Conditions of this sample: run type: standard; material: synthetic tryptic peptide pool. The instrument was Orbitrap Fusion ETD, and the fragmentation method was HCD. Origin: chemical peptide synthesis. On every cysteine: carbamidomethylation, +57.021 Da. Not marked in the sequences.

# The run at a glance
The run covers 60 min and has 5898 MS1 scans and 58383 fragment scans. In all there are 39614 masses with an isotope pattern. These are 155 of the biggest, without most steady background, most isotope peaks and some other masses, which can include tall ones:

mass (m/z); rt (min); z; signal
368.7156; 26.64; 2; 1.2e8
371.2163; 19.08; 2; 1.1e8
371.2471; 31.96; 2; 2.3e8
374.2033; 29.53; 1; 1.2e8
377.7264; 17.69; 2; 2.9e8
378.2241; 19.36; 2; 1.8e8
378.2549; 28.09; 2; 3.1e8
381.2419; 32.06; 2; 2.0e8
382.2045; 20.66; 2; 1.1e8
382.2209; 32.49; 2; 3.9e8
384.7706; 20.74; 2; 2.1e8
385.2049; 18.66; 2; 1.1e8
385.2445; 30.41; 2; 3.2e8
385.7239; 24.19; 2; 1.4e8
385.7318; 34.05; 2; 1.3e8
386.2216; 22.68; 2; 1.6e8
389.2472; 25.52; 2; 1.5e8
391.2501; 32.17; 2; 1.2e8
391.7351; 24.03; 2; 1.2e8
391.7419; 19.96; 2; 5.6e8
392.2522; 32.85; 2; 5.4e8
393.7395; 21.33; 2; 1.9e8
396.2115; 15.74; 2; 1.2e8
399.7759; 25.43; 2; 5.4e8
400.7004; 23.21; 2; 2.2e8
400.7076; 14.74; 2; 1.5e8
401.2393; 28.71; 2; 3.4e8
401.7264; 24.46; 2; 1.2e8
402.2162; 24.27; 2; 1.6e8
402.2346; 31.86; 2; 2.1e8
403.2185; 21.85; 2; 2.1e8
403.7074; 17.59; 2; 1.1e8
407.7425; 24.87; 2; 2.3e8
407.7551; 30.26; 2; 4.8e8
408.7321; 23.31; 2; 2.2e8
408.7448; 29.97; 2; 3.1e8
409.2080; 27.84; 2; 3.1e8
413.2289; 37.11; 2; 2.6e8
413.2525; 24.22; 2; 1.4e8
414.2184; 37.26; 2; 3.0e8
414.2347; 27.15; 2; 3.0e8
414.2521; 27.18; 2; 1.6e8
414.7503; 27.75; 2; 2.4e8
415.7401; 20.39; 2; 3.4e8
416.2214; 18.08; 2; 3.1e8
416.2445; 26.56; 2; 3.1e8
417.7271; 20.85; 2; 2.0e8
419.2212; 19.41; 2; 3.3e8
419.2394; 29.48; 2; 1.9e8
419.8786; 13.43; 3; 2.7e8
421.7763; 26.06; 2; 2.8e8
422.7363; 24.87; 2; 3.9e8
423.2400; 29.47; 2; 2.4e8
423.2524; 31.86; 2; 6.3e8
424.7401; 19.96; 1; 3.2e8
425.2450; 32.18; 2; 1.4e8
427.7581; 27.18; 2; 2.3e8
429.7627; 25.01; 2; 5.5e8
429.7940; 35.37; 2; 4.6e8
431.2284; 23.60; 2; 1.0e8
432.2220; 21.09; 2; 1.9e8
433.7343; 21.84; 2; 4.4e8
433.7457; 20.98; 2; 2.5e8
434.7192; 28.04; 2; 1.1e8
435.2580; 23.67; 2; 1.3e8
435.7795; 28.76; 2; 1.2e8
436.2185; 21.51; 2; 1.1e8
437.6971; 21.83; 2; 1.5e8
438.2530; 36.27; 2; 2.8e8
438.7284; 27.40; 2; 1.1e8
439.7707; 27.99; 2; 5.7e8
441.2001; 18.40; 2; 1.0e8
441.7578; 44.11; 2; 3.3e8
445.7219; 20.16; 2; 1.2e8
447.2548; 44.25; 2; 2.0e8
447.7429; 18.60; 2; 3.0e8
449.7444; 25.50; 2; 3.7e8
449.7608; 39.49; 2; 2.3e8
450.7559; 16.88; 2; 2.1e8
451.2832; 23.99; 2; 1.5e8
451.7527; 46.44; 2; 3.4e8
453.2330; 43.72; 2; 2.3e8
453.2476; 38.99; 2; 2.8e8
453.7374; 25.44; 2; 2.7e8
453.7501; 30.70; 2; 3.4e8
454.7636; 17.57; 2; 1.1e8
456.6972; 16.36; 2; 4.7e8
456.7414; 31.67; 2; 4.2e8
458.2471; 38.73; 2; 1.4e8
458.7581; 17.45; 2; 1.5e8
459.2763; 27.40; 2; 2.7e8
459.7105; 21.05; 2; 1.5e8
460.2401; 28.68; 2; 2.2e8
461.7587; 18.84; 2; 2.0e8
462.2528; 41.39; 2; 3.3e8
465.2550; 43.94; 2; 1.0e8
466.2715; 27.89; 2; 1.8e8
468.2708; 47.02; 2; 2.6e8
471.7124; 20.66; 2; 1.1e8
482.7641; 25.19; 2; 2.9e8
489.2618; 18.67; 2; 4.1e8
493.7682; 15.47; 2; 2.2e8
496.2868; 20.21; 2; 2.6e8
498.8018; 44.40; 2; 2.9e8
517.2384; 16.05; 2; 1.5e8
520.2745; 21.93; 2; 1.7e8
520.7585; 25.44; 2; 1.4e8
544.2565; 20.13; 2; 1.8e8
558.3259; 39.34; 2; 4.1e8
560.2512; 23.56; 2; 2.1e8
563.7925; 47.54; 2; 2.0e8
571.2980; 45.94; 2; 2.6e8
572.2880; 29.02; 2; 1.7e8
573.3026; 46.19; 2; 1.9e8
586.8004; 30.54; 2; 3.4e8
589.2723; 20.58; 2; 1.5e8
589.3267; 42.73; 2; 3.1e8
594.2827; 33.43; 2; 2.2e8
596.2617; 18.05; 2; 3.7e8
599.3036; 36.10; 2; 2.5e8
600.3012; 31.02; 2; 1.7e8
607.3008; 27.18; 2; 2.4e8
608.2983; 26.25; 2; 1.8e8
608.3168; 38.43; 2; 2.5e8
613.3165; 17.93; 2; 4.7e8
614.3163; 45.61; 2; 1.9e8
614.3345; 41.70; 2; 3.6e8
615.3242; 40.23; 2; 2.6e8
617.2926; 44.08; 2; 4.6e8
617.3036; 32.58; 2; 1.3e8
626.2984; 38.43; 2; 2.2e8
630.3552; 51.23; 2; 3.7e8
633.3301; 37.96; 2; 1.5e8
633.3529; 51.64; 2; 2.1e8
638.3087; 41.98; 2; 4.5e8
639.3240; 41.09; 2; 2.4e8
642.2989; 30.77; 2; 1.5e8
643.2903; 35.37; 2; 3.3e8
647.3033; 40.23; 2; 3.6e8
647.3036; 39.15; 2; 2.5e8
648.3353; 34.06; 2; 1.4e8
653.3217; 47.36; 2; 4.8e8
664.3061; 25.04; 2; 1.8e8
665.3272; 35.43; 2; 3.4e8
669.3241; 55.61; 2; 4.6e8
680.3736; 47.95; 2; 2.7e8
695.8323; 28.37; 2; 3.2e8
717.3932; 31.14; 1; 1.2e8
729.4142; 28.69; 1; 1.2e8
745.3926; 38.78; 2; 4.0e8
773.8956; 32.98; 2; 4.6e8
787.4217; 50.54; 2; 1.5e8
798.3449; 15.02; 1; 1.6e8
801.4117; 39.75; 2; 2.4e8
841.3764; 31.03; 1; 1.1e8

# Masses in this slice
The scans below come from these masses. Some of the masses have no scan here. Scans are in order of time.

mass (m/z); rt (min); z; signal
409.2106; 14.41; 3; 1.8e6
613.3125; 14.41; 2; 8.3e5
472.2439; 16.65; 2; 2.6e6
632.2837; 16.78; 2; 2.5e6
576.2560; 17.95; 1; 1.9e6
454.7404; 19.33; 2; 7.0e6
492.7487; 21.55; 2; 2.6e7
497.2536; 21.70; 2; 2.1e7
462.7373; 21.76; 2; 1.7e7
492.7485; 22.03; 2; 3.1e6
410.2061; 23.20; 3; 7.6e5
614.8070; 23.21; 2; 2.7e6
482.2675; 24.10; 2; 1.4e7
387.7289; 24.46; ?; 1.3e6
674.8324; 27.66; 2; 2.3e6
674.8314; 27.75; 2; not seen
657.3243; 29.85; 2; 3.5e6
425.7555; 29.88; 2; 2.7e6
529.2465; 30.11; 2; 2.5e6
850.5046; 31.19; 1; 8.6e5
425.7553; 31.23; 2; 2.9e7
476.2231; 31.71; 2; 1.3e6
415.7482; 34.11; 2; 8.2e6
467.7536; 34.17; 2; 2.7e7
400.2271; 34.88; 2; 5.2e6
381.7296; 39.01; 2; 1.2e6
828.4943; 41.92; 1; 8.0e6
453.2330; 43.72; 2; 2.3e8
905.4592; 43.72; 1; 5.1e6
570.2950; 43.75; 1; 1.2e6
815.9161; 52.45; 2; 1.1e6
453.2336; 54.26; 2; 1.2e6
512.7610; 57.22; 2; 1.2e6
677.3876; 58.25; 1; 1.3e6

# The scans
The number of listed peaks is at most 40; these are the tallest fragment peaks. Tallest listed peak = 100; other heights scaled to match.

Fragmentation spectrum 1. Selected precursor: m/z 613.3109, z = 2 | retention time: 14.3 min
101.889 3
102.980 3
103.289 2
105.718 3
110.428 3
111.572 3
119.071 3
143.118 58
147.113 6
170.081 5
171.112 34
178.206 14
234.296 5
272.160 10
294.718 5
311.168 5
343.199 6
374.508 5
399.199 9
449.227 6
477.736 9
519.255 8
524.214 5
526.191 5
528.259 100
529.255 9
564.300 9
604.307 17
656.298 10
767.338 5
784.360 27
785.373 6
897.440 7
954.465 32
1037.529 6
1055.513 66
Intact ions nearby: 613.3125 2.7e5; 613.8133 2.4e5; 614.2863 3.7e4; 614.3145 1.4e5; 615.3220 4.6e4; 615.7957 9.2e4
Peptide: AVTGLQQEHDK (very high, 99%)
What each peak is: y1 at 147.113; y3 at 399.199; y5 at 656.298; y6 at 784.360; y7 at 897.440; y7²⁺ at 449.227; y8 at 954.465; y8²⁺ at 477.736; y9 at 1055.513; y9²⁺ at 528.259; b2 at 171.112; b3 at 272.160; y6-NH3 at 767.338; y9-H2O²⁺ at 519.255; b4-H2O at 311.168; a2 at 143.118; precursor-H2O²⁺ at 604.307

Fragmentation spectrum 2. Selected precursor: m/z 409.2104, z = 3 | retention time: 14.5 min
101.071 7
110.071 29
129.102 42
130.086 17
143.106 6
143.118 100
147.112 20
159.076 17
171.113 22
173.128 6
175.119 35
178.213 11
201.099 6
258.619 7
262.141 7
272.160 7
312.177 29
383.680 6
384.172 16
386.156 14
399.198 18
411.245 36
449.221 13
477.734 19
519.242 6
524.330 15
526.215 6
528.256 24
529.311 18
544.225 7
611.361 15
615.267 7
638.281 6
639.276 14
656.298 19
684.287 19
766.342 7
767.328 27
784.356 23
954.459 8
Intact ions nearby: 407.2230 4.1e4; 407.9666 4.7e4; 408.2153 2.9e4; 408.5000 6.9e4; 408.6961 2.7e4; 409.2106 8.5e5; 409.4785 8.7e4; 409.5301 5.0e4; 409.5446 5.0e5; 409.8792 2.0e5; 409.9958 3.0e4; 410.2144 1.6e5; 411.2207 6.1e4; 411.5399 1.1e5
Same neutral mass as scan 1, at another charge and at about the same time. Shared peaks include scan 1's y1, y3, y5, y6, y7²⁺, y8, y8²⁺ and y9²⁺.
Peptide: AVTGLQQEHDK (very high, 99%)
What each peak is: y1 at 147.112; y2 at 262.141; y3 at 399.198; y5 at 656.298; y6 at 784.356; y7²⁺ at 449.221; y8 at 954.459; y8²⁺ at 477.734; y9²⁺ at 528.256; b2 at 171.113; b3 at 272.160; y1-H2O at 129.102; y1-NH3 at 130.086; y5-H2O at 638.281; y5-NH3 at 639.276; y6-H2O at 766.342; y6-NH3 at 767.328; y6-H2O²⁺ at 383.680; y6-NH3²⁺ at 384.172; a2 at 143.118; TG internal at 159.076; immonium Q at 101.071; immonium H at 110.071

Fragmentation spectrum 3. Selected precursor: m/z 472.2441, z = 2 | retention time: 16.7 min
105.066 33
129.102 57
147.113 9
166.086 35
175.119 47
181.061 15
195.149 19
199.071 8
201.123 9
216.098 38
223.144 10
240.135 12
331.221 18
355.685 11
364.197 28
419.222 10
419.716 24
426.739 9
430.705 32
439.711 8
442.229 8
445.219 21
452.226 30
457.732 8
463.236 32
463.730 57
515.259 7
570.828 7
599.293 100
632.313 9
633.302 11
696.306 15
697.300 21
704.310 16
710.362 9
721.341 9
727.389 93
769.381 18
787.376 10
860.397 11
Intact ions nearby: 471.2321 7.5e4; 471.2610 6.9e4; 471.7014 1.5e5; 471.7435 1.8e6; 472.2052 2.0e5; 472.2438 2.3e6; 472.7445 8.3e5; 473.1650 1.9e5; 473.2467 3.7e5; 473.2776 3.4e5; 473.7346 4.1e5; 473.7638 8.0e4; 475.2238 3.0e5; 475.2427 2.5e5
Peptide: SQKFNYR as its M+1 isotope (high, 95%)
What each peak is: y1 at 175.119; y3 at 452.226; y4 at 599.293; y5 at 727.389; y5²⁺ at 364.197; b2 at 216.098; y5-NH3 at 710.362; y5-NH3²⁺ at 355.685; y6-NH3²⁺ at 419.716; b2-NH3 at 199.071

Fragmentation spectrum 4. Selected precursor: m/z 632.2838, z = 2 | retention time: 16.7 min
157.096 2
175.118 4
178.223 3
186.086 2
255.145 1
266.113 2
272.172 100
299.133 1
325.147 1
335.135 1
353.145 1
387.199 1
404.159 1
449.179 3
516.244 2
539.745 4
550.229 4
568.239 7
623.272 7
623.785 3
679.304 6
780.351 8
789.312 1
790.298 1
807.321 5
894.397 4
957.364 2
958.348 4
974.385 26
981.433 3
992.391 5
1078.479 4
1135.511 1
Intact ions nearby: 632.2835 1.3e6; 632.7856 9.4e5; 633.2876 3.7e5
Peptide: QGPSNTYEDPR (very high, 99%)
What each peak is: y1 at 175.118; y2 at 272.172; y3 at 387.199; y4 at 516.244; y5 at 679.304; y6 at 780.351; y7 at 894.397; y8 at 981.433; y9 at 1078.479; y9²⁺ at 539.745; y10 at 1135.511; b2 at 186.086; b9 at 992.391; b3-NH3 at 266.113; b4-NH3 at 353.145; b6-NH3 at 568.239; b9-H2O at 974.385; a3 at 255.145; precursor-H2O²⁺ at 623.272; PSN internal at 299.133

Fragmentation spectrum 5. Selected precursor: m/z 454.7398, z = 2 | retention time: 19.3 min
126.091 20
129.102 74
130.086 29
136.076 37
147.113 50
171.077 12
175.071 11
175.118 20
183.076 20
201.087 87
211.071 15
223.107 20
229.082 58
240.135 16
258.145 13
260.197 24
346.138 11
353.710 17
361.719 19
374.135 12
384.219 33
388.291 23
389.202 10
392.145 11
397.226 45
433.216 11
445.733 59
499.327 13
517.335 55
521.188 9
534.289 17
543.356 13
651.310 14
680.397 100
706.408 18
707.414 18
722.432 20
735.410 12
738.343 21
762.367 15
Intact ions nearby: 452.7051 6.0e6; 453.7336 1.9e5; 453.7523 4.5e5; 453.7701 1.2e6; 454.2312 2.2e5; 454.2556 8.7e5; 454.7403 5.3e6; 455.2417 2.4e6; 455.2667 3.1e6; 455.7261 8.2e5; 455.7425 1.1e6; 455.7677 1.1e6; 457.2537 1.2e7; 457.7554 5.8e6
Peptide: [Delta:H(2)C(2)]-DSYEKLK (moderate, 70%)
What each peak is: y1 at 147.113; y2 at 260.197; y3 at 388.291; y4 at 517.335; y5 at 680.397; y6²⁺ at 384.219; b2 at 229.082; b3 at 392.145; b4 at 521.188; b6 at 762.367; y1-H2O at 129.102; y1-NH3 at 130.086; y4-H2O at 499.327; b2-H2O at 211.071; b3-H2O at 374.135; a2 at 201.087; precursor-H2O²⁺ at 445.733; EK-H2O internal at 240.135; EK internal at 258.145; YEKL internal at 534.289; immonium Y at 136.076

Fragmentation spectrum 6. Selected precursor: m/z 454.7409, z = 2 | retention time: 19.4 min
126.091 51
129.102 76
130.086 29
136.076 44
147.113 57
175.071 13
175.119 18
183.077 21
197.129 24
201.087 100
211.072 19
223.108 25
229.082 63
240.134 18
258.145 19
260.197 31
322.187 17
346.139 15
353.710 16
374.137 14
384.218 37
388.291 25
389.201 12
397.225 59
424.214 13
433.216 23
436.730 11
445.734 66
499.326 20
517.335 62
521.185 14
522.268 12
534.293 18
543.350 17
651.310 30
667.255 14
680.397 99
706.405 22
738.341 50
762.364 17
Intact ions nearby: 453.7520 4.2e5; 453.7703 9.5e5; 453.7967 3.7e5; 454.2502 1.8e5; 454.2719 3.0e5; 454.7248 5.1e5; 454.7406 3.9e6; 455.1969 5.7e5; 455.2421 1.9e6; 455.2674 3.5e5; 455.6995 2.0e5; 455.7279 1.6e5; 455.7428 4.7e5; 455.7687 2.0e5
Peptide: [Delta:H(2)C(2)]-DSYEKLK (moderate, 75%)
What each peak is: y1 at 147.113; y2 at 260.197; y3 at 388.291; y4 at 517.335; y5 at 680.397; y6²⁺ at 384.218; b2 at 229.082; b4 at 521.185; b6 at 762.364; y1-H2O at 129.102; y1-NH3 at 130.086; y4-H2O at 499.326; b2-H2O at 211.072; b3-H2O at 374.137; a2 at 201.087; precursor-H2O²⁺ at 445.734; EK-H2O internal at 240.134; EK internal at 258.145; YEKL internal at 534.293; immonium Y at 136.076

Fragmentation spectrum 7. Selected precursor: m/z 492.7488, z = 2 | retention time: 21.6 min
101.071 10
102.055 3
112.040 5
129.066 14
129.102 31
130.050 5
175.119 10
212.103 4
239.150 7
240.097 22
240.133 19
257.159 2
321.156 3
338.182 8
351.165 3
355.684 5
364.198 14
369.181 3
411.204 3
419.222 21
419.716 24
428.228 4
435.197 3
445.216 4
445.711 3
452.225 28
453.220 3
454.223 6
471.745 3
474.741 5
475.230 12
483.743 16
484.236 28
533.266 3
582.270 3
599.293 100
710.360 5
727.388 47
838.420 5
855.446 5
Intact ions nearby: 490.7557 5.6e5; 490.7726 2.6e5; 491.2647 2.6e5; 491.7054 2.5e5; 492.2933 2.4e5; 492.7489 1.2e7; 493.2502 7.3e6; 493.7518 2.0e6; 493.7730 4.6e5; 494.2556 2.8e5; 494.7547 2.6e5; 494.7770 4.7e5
Peptide: [Acetyl]-SQKFNYR (high, 90%)
What each peak is: y1 at 175.119; y2 at 338.182; y3 at 452.225; y4 at 599.293; y5 at 727.388; y5²⁺ at 364.198; y6 at 855.446; y6²⁺ at 428.228; b1 at 130.050; b4 at 533.266; y2-NH3 at 321.156; y3-NH3 at 435.197; y4-NH3 at 582.270; y5-NH3 at 710.360; y5-NH3²⁺ at 355.684; y6-NH3 at 838.420; y6-NH3²⁺ at 419.716; b2-H2O at 240.097; a1 at 102.055; precursor-H2O²⁺ at 483.743; precursor-NH3²⁺ at 484.236; QK internal at 257.159; immonium Q at 101.071

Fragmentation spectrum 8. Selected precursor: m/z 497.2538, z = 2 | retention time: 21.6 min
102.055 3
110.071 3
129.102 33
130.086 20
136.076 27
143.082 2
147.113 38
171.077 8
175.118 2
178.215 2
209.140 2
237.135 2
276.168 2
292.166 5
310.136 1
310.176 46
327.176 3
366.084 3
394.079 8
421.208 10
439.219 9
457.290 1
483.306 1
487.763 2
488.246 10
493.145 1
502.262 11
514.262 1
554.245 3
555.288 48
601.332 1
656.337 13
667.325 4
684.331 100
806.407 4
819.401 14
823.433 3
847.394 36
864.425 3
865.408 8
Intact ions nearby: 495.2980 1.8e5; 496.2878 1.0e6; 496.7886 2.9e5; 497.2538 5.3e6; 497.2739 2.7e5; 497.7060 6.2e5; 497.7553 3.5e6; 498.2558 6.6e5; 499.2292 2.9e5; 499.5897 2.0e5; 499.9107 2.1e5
Peptide: [Acetyl]-QRLDEYK (high, 90%)
What each peak is: y1 at 147.113; y2 at 310.176; y3 at 439.219; y4 at 554.245; y5 at 667.325; y6 at 823.433; b1 at 171.077; b2 at 327.176; b4 at 555.288; b5 at 684.331; b6 at 847.394; y1-H2O at 129.102; y1-NH3 at 130.086; y2-H2O at 292.166; y3-H2O at 421.208; y6-NH3 at 806.407; a1 at 143.082; a5 at 656.337; a6 at 819.401; precursor-H2O²⁺ at 488.246; RLDE internal at 514.262; immonium E at 102.055; immonium Y at 136.076

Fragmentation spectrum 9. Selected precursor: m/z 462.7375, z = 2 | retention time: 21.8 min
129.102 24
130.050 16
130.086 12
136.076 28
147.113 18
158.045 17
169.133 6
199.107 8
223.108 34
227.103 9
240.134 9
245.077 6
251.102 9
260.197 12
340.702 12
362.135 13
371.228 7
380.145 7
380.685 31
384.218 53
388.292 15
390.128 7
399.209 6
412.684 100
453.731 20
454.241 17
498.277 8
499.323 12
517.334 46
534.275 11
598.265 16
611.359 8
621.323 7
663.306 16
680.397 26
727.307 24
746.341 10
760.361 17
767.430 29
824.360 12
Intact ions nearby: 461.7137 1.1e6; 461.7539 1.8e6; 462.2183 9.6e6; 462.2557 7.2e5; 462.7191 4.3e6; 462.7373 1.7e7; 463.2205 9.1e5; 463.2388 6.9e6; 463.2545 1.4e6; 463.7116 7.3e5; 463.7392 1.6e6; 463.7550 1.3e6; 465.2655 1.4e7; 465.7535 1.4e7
Peptide: [Acetyl]-DSYEKLK (high, 90%)
What each peak is: y1 at 147.113; y2 at 260.197; y3 at 388.292; y4 at 517.334; y5 at 680.397; y5²⁺ at 340.702; y6 at 767.430; y6²⁺ at 384.218; b1 at 158.045; b2 at 245.077; y1-H2O at 129.102; y1-NH3 at 130.086; y4-H2O at 499.323; b3-H2O at 390.128; a1 at 130.050; a3 at 380.145; precursor-H2O²⁺ at 453.731; SY-CO internal at 223.108; SY internal at 251.102; EKL internal at 371.228; immonium Y at 136.076

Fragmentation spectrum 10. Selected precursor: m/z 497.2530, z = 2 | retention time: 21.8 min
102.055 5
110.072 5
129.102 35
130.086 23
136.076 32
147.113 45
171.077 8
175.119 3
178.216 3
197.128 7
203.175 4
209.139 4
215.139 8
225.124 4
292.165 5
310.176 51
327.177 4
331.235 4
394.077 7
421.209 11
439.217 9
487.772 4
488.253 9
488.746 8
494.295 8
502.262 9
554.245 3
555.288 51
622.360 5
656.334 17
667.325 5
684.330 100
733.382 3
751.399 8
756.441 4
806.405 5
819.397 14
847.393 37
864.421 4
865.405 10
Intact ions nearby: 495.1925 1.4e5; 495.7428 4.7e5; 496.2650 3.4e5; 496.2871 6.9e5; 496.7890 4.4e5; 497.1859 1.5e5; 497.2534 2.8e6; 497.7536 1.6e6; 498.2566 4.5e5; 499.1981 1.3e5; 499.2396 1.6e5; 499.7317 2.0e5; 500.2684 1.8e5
The same precursor as scan 8 and at about the same time. Recurring here: scan 8's b4, b5, b6, y1, y2, y3, y4 and y5.
Peptide: [Acetyl]-QRLDEYK (high, 90%)
What each peak is: y1 at 147.113; y2 at 310.176; y3 at 439.217; y4 at 554.245; y5 at 667.325; b1 at 171.077; b2 at 327.177; b4 at 555.288; b5 at 684.330; b6 at 847.393; y1-H2O at 129.102; y1-NH3 at 130.086; y2-H2O at 292.165; y3-H2O at 421.209; y6-NH3 at 806.405; a5 at 656.334; a6 at 819.397; precursor-H2O²⁺ at 488.253; immonium E at 102.055; immonium Y at 136.076

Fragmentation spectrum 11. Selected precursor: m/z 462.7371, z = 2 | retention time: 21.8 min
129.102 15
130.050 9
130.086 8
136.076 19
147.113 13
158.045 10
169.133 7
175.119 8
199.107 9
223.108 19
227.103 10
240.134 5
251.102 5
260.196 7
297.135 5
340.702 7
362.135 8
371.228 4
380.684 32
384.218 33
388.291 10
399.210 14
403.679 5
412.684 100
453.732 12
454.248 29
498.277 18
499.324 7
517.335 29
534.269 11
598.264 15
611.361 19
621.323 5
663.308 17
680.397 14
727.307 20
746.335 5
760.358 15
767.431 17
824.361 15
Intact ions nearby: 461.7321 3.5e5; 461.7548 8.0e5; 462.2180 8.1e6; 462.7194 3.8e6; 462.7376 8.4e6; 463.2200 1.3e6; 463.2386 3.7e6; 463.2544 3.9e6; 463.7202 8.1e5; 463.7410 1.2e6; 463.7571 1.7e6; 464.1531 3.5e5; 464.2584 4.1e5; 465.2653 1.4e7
The same precursor as scan 9 and at about the same time. Shared peaks include scan 9's y1, y2, y3, y4, y5, y5²⁺, y6 and y6²⁺.
Peptide: [Acetyl]-DSYEKLK (high, 90%)
What each peak is: y1 at 147.113; y2 at 260.196; y3 at 388.291; y4 at 517.335; y5 at 680.397; y5²⁺ at 340.702; y6 at 767.431; y6²⁺ at 384.218; b1 at 158.045; y1-H2O at 129.102; y1-NH3 at 130.086; y4-H2O at 499.324; b6-H2O at 760.358; a1 at 130.050; precursor-H2O²⁺ at 453.732; EKL internal at 371.228; immonium Y at 136.076

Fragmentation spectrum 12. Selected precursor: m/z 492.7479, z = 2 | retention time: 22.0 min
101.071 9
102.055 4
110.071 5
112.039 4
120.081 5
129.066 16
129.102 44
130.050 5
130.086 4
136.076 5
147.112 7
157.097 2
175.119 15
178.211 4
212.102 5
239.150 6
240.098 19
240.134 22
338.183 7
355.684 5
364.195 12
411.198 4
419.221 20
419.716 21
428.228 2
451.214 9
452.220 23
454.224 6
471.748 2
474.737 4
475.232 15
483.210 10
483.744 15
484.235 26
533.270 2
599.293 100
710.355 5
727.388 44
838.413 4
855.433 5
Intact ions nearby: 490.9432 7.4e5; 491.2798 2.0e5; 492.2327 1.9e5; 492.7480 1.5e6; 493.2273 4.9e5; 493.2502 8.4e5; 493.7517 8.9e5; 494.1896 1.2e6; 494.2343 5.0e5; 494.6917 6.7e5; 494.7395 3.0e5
The same precursor as scan 7 and at about the same time. The peaks in common include that scan's y1, y2, y3, y4, y5, y5²⁺, y6 and y6²⁺.
Peptide: [Acetyl]-SQKFNYR (high, 90%)
What each peak is: y1 at 175.119; y2 at 338.183; y3 at 452.220; y4 at 599.293; y5 at 727.388; y5²⁺ at 364.195; y6 at 855.433; y6²⁺ at 428.228; b1 at 130.050; b4 at 533.270; y5-NH3 at 710.355; y5-NH3²⁺ at 355.684; y6-NH3 at 838.413; y6-NH3²⁺ at 419.716; b2-H2O at 240.098; a1 at 102.055; precursor-H2O²⁺ at 483.744; precursor-NH3²⁺ at 484.235; immonium Q at 101.071; immonium F at 120.081; immonium Y at 136.076

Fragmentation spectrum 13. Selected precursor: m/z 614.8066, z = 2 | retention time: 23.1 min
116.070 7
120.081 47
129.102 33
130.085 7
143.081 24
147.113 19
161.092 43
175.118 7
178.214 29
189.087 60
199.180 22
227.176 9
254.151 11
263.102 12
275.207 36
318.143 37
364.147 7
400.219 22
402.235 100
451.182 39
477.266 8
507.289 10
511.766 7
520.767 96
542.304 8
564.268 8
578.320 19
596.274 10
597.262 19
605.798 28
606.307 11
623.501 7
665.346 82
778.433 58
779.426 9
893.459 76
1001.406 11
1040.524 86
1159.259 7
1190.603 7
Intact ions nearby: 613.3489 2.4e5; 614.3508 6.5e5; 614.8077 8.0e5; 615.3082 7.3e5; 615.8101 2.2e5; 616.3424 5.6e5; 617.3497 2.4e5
Peptide: STFDLSTSDKK (very high, 99%)
What each peak is: y1 at 147.113; y2 at 275.207; y4 at 477.266; y5 at 578.320; y6 at 665.346; y7 at 778.433; y8 at 893.459; y9 at 1040.524; y9²⁺ at 520.767; b2 at 189.087; b4 at 451.182; b5 at 564.268; y1-H2O at 129.102; y1-NH3 at 130.085; y9-H2O²⁺ at 511.766; b3-H2O at 318.143; a2 at 161.092; precursor-H2O²⁺ at 605.798; FD internal at 263.102; TFD internal at 364.147; immonium F at 120.081

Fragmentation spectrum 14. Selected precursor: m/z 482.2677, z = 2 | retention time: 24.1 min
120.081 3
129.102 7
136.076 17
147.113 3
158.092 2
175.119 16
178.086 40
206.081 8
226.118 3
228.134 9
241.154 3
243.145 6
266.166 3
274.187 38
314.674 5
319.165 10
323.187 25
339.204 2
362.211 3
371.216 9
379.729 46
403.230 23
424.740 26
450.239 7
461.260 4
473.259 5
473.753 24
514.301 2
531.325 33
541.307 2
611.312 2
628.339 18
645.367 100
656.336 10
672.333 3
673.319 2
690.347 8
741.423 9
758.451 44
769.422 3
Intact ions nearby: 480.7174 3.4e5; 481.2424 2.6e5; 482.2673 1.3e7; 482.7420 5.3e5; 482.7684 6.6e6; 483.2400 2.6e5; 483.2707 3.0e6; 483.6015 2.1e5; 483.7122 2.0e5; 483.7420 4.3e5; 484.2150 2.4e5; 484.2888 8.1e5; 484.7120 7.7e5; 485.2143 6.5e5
Peptide: [Acetyl]-YINKEVR (high, 90%)
What each peak is: y1 at 175.119; y2 at 274.187; y3 at 403.230; y4 at 531.325; y4²⁺ at 266.166; y5 at 645.367; y5²⁺ at 323.187; y6 at 758.451; y6²⁺ at 379.729; b1 at 206.081; b2 at 319.165; b5 at 690.347; y1-NH3 at 158.092; y4-NH3 at 514.301; y5-NH3 at 628.339; y5-NH3²⁺ at 314.674; y6-NH3 at 741.423; y6-NH3²⁺ at 371.216; b5-H2O at 672.333; b5-NH3 at 673.319; a1 at 178.086; precursor-H2O²⁺ at 473.259; precursor-NH3²⁺ at 473.753; IN internal at 228.134; NK internal at 243.145; immonium Y at 136.076

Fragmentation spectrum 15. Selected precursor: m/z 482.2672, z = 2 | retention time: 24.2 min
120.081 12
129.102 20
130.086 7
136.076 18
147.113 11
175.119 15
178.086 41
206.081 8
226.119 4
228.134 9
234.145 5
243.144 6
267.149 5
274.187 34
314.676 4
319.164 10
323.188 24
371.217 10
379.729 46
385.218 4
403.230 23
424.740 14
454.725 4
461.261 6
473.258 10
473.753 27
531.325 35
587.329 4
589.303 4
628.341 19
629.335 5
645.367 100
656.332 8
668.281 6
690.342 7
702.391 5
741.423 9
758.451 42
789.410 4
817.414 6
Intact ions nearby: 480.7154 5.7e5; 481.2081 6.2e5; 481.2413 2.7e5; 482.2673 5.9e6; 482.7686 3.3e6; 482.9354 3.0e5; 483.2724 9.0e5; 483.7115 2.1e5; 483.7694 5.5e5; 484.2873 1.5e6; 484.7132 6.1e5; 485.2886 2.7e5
Same precursor as scan 14 and at about the same time. Shared peaks include that scan's y1, y2, y3, y4, y5, y5²⁺, y6 and y6²⁺.
Peptide: [Acetyl]-YINKEVR (high, 85%)
What each peak is: y1 at 175.119; y2 at 274.187; y3 at 403.230; y4 at 531.325; y5 at 645.367; y5²⁺ at 323.188; y6 at 758.451; y6²⁺ at 379.729; b1 at 206.081; b2 at 319.164; b5 at 690.342; b6 at 789.410; y3-H2O at 385.218; y5-NH3 at 628.341; y5-NH3²⁺ at 314.676; y6-NH3 at 741.423; y6-NH3²⁺ at 371.217; a1 at 178.086; precursor-H2O²⁺ at 473.258; precursor-NH3²⁺ at 473.753; IN internal at 228.134; NK internal at 243.144; immonium Y at 136.076

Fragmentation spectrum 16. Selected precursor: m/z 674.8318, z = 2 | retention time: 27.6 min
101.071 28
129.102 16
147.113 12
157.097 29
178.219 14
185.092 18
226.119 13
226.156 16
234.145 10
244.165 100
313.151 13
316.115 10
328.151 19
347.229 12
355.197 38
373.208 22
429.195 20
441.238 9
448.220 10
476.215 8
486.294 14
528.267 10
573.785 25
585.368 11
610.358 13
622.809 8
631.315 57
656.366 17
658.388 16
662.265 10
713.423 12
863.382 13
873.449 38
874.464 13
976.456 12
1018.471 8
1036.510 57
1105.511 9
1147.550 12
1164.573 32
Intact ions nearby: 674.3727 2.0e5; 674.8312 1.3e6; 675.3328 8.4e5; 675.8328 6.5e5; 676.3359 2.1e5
Peptide: SPQYCQVIEPK (very high, 99%)
What each peak is: y1 at 147.113; y2 at 244.165; y3 at 373.208; y4 at 486.294; y5 at 585.368; y6 at 713.423; y7 at 873.449; y8 at 1036.510; y9 at 1164.573; y10²⁺ at 631.315; b2 at 185.092; b3 at 313.151; b4 at 476.215; b7 at 863.382; b8 at 976.456; b9 at 1105.511; y1-H2O at 129.102; y2-H2O at 226.156; y3-H2O at 355.197; y9-NH3 at 1147.550; y9-H2O²⁺ at 573.785; y10-NH3²⁺ at 622.809; a2 at 157.097; a4 at 448.220; PQ internal at 226.119; immonium Q at 101.071

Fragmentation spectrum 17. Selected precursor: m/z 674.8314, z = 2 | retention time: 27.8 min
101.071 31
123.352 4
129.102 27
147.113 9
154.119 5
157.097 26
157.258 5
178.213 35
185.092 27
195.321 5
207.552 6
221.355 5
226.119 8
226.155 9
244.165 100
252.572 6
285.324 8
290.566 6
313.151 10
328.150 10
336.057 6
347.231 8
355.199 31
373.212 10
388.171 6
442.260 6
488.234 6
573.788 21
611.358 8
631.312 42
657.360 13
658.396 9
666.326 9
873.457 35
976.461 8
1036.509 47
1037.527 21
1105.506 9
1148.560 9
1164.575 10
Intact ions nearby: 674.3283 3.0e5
Same precursor as scan 16 and at about the same time. Recurring here: scan 16's b9, y1, y2, y3, y7, y8, y9 and y10²⁺.
Peptide: SPQYCQVIEPK (very high, 99%)
What each peak is: y1 at 147.113; y2 at 244.165; y3 at 373.212; y7 at 873.457; y8 at 1036.509; y9 at 1164.575; y10²⁺ at 631.312; b2 at 185.092; b3 at 313.151; b8 at 976.461; b9 at 1105.506; y1-H2O at 129.102; y2-H2O at 226.155; y3-H2O at 355.199; y9-H2O²⁺ at 573.788; a2 at 157.097; precursor-NH3²⁺ at 666.326; PQ internal at 226.119; immonium Q at 101.071

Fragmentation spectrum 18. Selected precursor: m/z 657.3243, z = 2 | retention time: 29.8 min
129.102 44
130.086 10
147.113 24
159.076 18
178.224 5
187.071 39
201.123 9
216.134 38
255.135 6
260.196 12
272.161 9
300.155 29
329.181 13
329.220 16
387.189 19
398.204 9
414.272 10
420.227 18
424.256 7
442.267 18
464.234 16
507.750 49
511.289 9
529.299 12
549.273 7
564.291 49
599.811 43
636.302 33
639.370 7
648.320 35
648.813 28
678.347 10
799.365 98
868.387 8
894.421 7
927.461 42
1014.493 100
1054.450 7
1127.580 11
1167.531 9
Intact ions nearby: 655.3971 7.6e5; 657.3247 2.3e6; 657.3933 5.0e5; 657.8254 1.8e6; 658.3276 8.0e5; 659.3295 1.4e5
Peptide: DALSKYSECLK (very high, 99%)
What each peak is: y1 at 147.113; y2 at 260.196; y3 at 420.227; y4 at 549.273; y5 at 636.302; y6 at 799.365; y7 at 927.461; y7²⁺ at 464.234; y8 at 1014.493; y8²⁺ at 507.750; y9 at 1127.580; y9²⁺ at 564.291; y10²⁺ at 599.811; b2 at 187.071; b3 at 300.155; b4 at 387.189; b6 at 678.347; b8 at 894.421; b9 at 1054.450; b10 at 1167.531; y1-H2O at 129.102; y1-NH3 at 130.086; a2 at 159.076; a3 at 272.161; precursor-H2O²⁺ at 648.320; precursor-NH3²⁺ at 648.813; LS internal at 201.123; SK internal at 216.134; LSK internal at 329.220

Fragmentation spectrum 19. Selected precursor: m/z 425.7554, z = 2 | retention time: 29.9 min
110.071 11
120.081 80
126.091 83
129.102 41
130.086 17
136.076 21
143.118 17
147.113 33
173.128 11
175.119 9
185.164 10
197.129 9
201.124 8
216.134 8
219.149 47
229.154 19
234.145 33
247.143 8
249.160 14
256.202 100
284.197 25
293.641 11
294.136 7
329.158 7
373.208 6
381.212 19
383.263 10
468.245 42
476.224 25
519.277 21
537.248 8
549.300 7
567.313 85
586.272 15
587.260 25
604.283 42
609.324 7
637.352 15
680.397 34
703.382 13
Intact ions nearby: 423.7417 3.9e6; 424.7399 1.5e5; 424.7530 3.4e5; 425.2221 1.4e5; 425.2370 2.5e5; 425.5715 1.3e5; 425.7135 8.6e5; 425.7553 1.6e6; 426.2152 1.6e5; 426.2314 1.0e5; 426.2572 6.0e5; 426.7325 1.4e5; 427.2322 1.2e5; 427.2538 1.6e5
Peptide: [Acetyl]-KLVSFSK (high, 85%)
What each peak is: y1 at 147.113; y2 at 234.145; y3 at 381.212; y4 at 468.245; y5 at 567.313; y6 at 680.397; b2 at 284.197; b3 at 383.263; y1-H2O at 129.102; y1-NH3 at 130.086; y2-H2O at 216.134; y5-H2O at 549.300; a1 at 143.118; a2 at 256.202; immonium F at 120.081

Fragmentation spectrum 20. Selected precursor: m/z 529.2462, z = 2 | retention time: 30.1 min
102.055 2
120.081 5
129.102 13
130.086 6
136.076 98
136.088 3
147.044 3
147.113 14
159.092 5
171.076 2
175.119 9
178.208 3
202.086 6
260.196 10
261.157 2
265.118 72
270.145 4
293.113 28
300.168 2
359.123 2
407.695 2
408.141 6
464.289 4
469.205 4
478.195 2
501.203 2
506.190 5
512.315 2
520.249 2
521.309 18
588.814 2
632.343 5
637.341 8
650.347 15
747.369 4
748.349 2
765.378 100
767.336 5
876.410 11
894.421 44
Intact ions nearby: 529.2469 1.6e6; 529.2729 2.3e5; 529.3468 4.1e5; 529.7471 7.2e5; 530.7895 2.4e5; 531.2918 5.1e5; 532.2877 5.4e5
Peptide: YEDEGGFLK (very high, 99%)
What each peak is: y1 at 147.113; y2 at 260.196; y4 at 464.289; y5 at 521.309; y5²⁺ at 261.157; y6 at 650.347; y7 at 765.378; y8 at 894.421; b2 at 293.113; b3 at 408.141; y1-H2O at 129.102; y1-NH3 at 130.086; y6-H2O at 632.343; y7-H2O at 747.369; y7-NH3 at 748.349; y8-H2O at 876.410; a2 at 265.118; DEGG internal at 359.123; immonium E at 102.055; immonium F at 120.081; immonium Y at 136.076

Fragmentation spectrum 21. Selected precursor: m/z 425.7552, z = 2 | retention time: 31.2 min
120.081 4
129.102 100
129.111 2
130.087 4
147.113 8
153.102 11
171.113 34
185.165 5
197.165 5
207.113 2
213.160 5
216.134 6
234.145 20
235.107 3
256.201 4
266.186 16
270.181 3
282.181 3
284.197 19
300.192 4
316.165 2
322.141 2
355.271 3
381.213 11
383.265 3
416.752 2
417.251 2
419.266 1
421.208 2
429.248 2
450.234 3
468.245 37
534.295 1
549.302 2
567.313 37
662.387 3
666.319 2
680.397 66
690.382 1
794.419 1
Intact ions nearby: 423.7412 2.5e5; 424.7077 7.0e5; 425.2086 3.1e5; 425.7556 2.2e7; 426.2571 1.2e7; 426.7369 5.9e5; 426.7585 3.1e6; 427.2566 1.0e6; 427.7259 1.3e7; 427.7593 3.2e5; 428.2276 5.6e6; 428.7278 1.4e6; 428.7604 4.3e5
Same precursor as scan 19. The peaks in common include that scan's b2, b3, y1, y2, y3, y4, y5 and y6.
Peptide: [Acetyl]-KLVSFSK (high, 90%)
What each peak is: y1 at 147.113; y2 at 234.145; y3 at 381.213; y4 at 468.245; y5 at 567.313; y6 at 680.397; b1 at 171.113; b2 at 284.197; b3 at 383.265; y1-H2O at 129.102; y1-NH3 at 130.087; y2-H2O at 216.134; y4-H2O at 450.234; y5-H2O at 549.302; y6-H2O at 662.387; b2-H2O at 266.186; a2 at 256.201; a3 at 355.271; precursor-H2O²⁺ at 416.752; LV-CO internal at 185.165; SF-CO internal at 207.113; LV internal at 213.160; SF internal at 235.107; LVS-H2O internal at 282.181; LVS internal at 300.192; SFS internal at 322.141; VSFS internal at 421.208; immonium F at 120.081

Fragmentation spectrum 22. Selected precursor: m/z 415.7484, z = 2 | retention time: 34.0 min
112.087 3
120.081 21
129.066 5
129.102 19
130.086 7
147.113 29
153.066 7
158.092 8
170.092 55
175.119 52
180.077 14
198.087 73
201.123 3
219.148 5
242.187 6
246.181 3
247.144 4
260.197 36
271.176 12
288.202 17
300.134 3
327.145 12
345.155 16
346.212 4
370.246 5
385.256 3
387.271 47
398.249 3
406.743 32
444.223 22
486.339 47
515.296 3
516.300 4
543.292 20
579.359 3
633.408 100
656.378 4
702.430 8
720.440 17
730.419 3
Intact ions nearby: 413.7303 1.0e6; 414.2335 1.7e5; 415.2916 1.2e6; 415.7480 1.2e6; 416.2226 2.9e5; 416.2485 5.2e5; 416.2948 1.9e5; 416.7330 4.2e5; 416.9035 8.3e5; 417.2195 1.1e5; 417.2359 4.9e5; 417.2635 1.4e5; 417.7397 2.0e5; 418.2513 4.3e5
Peptide: QS[Dehydrated]FVVLR (high, 85%)
What each peak is: y1 at 175.119; y2 at 288.202; y3 at 387.271; y4 at 486.339; y5 at 633.408; y6 at 702.430; b2 at 198.087; b3 at 345.155; b4 at 444.223; b5 at 543.292; b6 at 656.378; y1-NH3 at 158.092; y2-NH3 at 271.176; y3-NH3 at 370.246; b2-H2O at 180.077; b3-H2O at 327.145; a2 at 170.092; a5 at 515.296; precursor-H2O²⁺ at 406.743; FV-CO internal at 219.148; FV internal at 247.144; FVV internal at 346.212; immonium R-NH3 at 112.087; immonium F at 120.081

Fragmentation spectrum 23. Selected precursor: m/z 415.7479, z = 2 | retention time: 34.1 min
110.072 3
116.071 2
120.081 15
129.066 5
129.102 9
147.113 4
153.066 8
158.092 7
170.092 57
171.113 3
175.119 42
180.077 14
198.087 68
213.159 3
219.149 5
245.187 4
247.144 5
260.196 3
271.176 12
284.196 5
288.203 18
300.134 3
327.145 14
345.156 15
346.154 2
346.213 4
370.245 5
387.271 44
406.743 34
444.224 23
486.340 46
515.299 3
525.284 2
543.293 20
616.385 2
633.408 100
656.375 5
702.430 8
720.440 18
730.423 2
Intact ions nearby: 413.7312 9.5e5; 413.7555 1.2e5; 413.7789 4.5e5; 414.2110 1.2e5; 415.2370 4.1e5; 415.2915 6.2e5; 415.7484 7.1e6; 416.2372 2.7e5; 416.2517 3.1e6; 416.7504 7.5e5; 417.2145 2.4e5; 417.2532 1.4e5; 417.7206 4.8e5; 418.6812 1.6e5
The same precursor as scan 22 and at about the same time. Shared peaks include scan 22's b5, b6, y1, y2, y3, y4, y5 and y6.
Peptide: QS[Dehydrated]FVVLR (high, 85%)
What each peak is: y1 at 175.119; y2 at 288.203; y3 at 387.271; y4 at 486.340; y5 at 633.408; y6 at 702.430; b2 at 198.087; b3 at 345.156; b4 at 444.224; b5 at 543.293; b6 at 656.375; y1-NH3 at 158.092; y2-NH3 at 271.176; y3-NH3 at 370.245; y5-NH3 at 616.385; b2-H2O at 180.077; b3-H2O at 327.145; b5-H2O at 525.284; a2 at 170.092; a5 at 515.299; precursor-H2O²⁺ at 406.743; VL internal at 213.159; FV-CO internal at 219.149; FV internal at 247.144; FVV internal at 346.213; immonium F at 120.081

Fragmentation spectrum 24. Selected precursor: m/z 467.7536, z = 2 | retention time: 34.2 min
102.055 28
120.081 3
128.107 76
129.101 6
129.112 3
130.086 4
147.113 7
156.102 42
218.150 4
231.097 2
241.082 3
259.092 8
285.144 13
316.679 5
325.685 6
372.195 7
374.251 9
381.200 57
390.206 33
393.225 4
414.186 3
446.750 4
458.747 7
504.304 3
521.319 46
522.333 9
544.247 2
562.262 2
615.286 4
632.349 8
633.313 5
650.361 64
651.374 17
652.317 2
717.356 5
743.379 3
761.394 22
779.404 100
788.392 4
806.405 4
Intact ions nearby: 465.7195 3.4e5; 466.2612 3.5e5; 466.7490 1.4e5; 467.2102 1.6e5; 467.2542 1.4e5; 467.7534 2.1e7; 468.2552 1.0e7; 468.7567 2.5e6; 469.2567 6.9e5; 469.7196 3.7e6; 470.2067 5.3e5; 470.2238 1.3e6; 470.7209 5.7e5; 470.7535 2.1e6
Peptide: [Acetyl]-LEEFRAK (low, 40%); alternatively [Acetyl]-IEEFRAK (low, 40%)
Mass alone cannot separate the I and L versions.
What each peak is (first sequence): y1 at 147.113; y2 at 218.150; y3 at 374.251; y4 at 521.319; y5 at 650.361; y5²⁺ at 325.685; y6 at 779.404; y6²⁺ at 390.206; b1 at 156.102; b2 at 285.144; b3 at 414.186; b5 at 717.356; b6 at 788.392; y1-H2O at 129.101; y1-NH3 at 130.086; y5-H2O at 632.349; y5-H2O²⁺ at 316.679; y6-H2O at 761.394; y6-H2O²⁺ at 381.200; a1 at 128.107; precursor-H2O²⁺ at 458.747; EE-CO internal at 231.097; EE-H2O internal at 241.082; EE internal at 259.092; EEFR internal at 562.262; immonium E at 102.055; immonium F at 120.081; immonium R at 129.112

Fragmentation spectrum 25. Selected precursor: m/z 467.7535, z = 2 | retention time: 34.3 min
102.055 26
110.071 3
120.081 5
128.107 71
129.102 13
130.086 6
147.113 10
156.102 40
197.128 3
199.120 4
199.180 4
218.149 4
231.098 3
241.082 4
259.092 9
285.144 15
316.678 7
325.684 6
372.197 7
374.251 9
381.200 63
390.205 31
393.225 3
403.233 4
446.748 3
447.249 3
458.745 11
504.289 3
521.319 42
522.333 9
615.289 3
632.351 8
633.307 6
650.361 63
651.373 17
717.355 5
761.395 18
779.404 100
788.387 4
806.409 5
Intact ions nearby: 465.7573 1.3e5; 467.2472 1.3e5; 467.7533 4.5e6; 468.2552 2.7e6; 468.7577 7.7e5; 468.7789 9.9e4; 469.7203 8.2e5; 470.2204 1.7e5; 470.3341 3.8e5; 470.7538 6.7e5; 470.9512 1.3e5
Peptide: [Acetyl]-LEEFRAK (low, 45%); alternatively [Acetyl]-IEEFRAK (low, 45%)
Mass alone cannot separate the I and L versions.
What each peak is (first sequence): y1 at 147.113; y2 at 218.149; y3 at 374.251; y4 at 521.319; y5 at 650.361; y5²⁺ at 325.684; y6 at 779.404; y6²⁺ at 390.205; b1 at 156.102; b2 at 285.144; b5 at 717.355; b6 at 788.387; y1-H2O at 129.102; y1-NH3 at 130.086; y4-NH3 at 504.289; y5-H2O at 632.351; y5-H2O²⁺ at 316.678; y6-H2O at 761.395; y6-H2O²⁺ at 381.200; a1 at 128.107; precursor-H2O²⁺ at 458.745; EE-CO internal at 231.098; EE-H2O internal at 241.082; EE internal at 259.092; immonium E at 102.055; immonium F at 120.081

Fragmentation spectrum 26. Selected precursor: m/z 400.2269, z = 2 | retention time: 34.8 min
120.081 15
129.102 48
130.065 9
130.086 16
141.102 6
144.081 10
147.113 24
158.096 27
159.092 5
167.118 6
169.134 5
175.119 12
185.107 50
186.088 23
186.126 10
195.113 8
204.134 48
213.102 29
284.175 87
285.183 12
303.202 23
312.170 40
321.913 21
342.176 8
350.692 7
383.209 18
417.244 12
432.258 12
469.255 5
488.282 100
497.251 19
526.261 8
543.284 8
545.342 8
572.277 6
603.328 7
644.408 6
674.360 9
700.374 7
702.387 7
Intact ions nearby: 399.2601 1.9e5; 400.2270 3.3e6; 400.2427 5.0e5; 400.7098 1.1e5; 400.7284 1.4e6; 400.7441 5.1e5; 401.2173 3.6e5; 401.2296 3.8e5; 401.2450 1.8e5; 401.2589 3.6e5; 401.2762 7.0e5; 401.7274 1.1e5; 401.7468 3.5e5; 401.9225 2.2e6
Peptide: [Delta:H(2)C(2)]-VWANVGK (high, 85%)
What each peak is: y1 at 147.113; y2 at 204.134; y3 at 303.202; y4 at 417.244; y5 at 488.282; y6 at 674.360; b2 at 312.170; b3 at 383.209; b4 at 497.251; y1-H2O at 129.102; y1-NH3 at 130.086; y2-H2O at 186.126; a2 at 284.175; a4 at 469.255; AN internal at 186.088; ANVG internal at 342.176; immonium W at 159.092

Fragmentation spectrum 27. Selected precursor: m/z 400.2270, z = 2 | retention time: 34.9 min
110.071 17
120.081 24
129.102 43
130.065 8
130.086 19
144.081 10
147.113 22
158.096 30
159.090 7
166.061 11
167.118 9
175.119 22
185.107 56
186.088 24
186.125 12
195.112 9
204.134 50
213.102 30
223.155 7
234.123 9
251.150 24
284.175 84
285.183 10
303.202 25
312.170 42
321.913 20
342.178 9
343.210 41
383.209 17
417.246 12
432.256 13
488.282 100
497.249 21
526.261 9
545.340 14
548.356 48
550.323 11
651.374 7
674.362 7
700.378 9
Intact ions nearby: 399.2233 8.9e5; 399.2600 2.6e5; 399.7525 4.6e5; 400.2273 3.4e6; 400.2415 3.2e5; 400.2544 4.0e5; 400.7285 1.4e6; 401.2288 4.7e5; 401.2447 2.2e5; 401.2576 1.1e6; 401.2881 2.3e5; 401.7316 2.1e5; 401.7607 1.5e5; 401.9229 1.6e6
Same precursor as scan 26 and at about the same time. Shared peaks include scan 26's b3, b4, y1, y2, y3, y4, y5 and y6.
Peptide: [Delta:H(2)C(2)]-VWANVGK (high, 90%)
What each peak is: y1 at 147.113; y2 at 204.134; y3 at 303.202; y4 at 417.246; y5 at 488.282; y6 at 674.362; b2 at 312.170; b3 at 383.209; b4 at 497.249; y1-H2O at 129.102; y1-NH3 at 130.086; y2-H2O at 186.125; a2 at 284.175; AN internal at 186.088; ANVG internal at 342.178; immonium W at 159.090

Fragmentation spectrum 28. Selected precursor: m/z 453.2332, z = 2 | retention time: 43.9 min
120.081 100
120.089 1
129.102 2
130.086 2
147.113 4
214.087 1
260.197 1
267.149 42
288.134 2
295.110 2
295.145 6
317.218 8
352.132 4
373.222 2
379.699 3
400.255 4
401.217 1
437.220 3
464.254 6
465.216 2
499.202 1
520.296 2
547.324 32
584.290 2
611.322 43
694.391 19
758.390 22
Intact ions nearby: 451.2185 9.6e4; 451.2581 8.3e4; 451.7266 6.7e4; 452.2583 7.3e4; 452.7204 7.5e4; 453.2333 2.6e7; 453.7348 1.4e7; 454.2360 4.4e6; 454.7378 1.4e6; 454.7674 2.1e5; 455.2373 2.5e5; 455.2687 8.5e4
Peptide: FFFM[Oxidation]GLK (very high, 99%)
What each peak is: y1 at 147.113; y2 at 260.197; y3 at 317.218; y4 at 464.254; y5 at 611.322; y6 at 758.390; y6²⁺ at 379.699; b2 at 295.145; y1-H2O at 129.102; y1-NH3 at 130.086; y4-CH4SO at 400.255; y5-CH4SO at 547.324; y6-CH4SO at 694.391; a2 at 267.149; FM[Oxidation] internal at 295.110; FM[Oxidation]G internal at 352.132; FM[Oxidation]GL internal at 465.216; FFM[Oxidation]G internal at 499.202; immonium F at 120.081

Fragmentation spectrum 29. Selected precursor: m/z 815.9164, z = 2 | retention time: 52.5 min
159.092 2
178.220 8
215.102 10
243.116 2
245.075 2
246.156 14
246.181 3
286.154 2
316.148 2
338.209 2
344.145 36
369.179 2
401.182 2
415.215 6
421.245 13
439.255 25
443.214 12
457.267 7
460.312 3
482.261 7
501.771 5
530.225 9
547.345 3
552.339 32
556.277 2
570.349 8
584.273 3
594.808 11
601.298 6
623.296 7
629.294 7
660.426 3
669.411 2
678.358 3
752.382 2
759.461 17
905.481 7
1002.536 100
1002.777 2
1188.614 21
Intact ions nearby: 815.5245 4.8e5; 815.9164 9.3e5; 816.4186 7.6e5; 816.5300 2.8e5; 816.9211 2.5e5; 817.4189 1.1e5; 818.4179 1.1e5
Peptide: VDEVWPNLFIGDAR (very high, 99%)
What each peak is: y2 at 246.156; y6 at 678.358; y8 at 905.481; y9 at 1002.536; y9²⁺ at 501.771; y10 at 1188.614; y10²⁺ at 594.808; b2 at 215.102; b3 at 344.145; b4 at 443.214; b5 at 629.294; y4-NH3 at 401.182; a3 at 316.148; a5 at 601.298; DE internal at 245.075; VW internal at 286.154; DEVW internal at 530.225; immonium W at 159.092

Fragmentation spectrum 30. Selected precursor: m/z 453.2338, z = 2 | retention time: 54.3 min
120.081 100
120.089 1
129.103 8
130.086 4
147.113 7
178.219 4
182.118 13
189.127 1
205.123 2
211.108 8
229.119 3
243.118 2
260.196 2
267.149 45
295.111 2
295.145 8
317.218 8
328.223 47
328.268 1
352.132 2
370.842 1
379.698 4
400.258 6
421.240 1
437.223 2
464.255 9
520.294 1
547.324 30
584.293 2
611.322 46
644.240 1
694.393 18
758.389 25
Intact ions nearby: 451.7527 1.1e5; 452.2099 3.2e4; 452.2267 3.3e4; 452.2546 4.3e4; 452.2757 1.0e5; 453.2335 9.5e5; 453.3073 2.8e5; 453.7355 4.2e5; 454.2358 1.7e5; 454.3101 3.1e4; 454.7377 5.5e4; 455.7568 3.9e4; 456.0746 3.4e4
Same precursor as scan 28, but 10 min later. Shared peaks include that scan's b2, y1, y2, y3, y4, y5, y6 and y6²⁺.
Peptide: FFFM[Oxidation]GLK (very high, 99%)
What each peak is: y1 at 147.113; y2 at 260.196; y3 at 317.218; y4 at 464.255; y5 at 611.322; y6 at 758.389; y6²⁺ at 379.698; b2 at 295.145; y1-H2O at 129.103; y1-NH3 at 130.086; y4-CH4SO at 400.258; y5-CH4SO at 547.324; y6-CH4SO at 694.393; a2 at 267.149; FM[Oxidation] internal at 295.111; FM[Oxidation]G internal at 352.132; immonium F at 120.081

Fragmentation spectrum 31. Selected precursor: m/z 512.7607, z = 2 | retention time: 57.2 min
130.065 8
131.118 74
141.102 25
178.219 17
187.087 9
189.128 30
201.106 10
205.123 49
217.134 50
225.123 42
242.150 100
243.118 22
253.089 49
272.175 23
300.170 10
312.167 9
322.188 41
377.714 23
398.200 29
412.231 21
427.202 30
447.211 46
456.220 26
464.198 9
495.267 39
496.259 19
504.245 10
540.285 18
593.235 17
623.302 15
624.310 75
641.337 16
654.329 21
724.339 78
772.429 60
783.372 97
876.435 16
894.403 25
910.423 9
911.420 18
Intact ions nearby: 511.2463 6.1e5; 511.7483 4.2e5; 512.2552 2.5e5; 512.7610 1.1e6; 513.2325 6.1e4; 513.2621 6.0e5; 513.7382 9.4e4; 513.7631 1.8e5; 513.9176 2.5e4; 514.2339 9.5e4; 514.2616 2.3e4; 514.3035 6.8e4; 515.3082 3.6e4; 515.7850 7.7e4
Peptide: LWTWDFR as its M+1 isotope (moderate, 65%); alternatively LQDQLDHR (very low, 5%)
Different peptides fit this precursor.
What each peak is (first sequence): y2 at 322.188; y4 at 623.302; y5 at 724.339; y6 at 910.423; b2 at 300.170; a2 at 272.175; y4+i at 624.310; y6+i at 911.420

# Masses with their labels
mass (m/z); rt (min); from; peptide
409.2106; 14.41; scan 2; AVTGLQQEHDK
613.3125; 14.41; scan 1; AVTGLQQEHDK
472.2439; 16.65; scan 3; SQKFNYR as its M+1 isotope
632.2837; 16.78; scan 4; QGPSNTYEDPR
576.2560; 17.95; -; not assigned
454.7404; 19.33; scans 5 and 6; [Delta:H(2)C(2)]-DSYEKLK (uncertain)
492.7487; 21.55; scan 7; [Acetyl]-SQKFNYR
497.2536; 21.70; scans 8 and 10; [Acetyl]-QRLDEYK
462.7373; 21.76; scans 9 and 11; [Acetyl]-DSYEKLK
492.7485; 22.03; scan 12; [Acetyl]-SQKFNYR
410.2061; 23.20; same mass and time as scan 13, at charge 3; STFDLSTSDKK
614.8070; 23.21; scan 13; STFDLSTSDKK
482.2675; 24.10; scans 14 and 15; [Acetyl]-YINKEVR
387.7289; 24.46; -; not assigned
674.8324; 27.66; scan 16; SPQYCQVIEPK
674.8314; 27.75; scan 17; SPQYCQVIEPK
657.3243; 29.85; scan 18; DALSKYSECLK
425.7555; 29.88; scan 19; [Acetyl]-KLVSFSK
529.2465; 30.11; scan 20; YEDEGGFLK
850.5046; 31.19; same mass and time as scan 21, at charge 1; [Acetyl]-KLVSFSK
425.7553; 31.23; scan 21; [Acetyl]-KLVSFSK
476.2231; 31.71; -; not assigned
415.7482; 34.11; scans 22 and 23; QS[Dehydrated]FVVLR
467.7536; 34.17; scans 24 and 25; [Acetyl]-LEEFRAK (I or L uncertain)
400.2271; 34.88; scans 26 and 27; [Delta:H(2)C(2)]-VWANVGK
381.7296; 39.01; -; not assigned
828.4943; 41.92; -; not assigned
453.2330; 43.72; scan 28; FFFM[Oxidation]GLK
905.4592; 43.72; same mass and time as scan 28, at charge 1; FFFM[Oxidation]GLK
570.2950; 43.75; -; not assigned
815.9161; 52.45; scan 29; VDEVWPNLFIGDAR
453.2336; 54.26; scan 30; FFFM[Oxidation]GLK
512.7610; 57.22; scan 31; LWTWDFR as its M+1 isotope (uncertain)
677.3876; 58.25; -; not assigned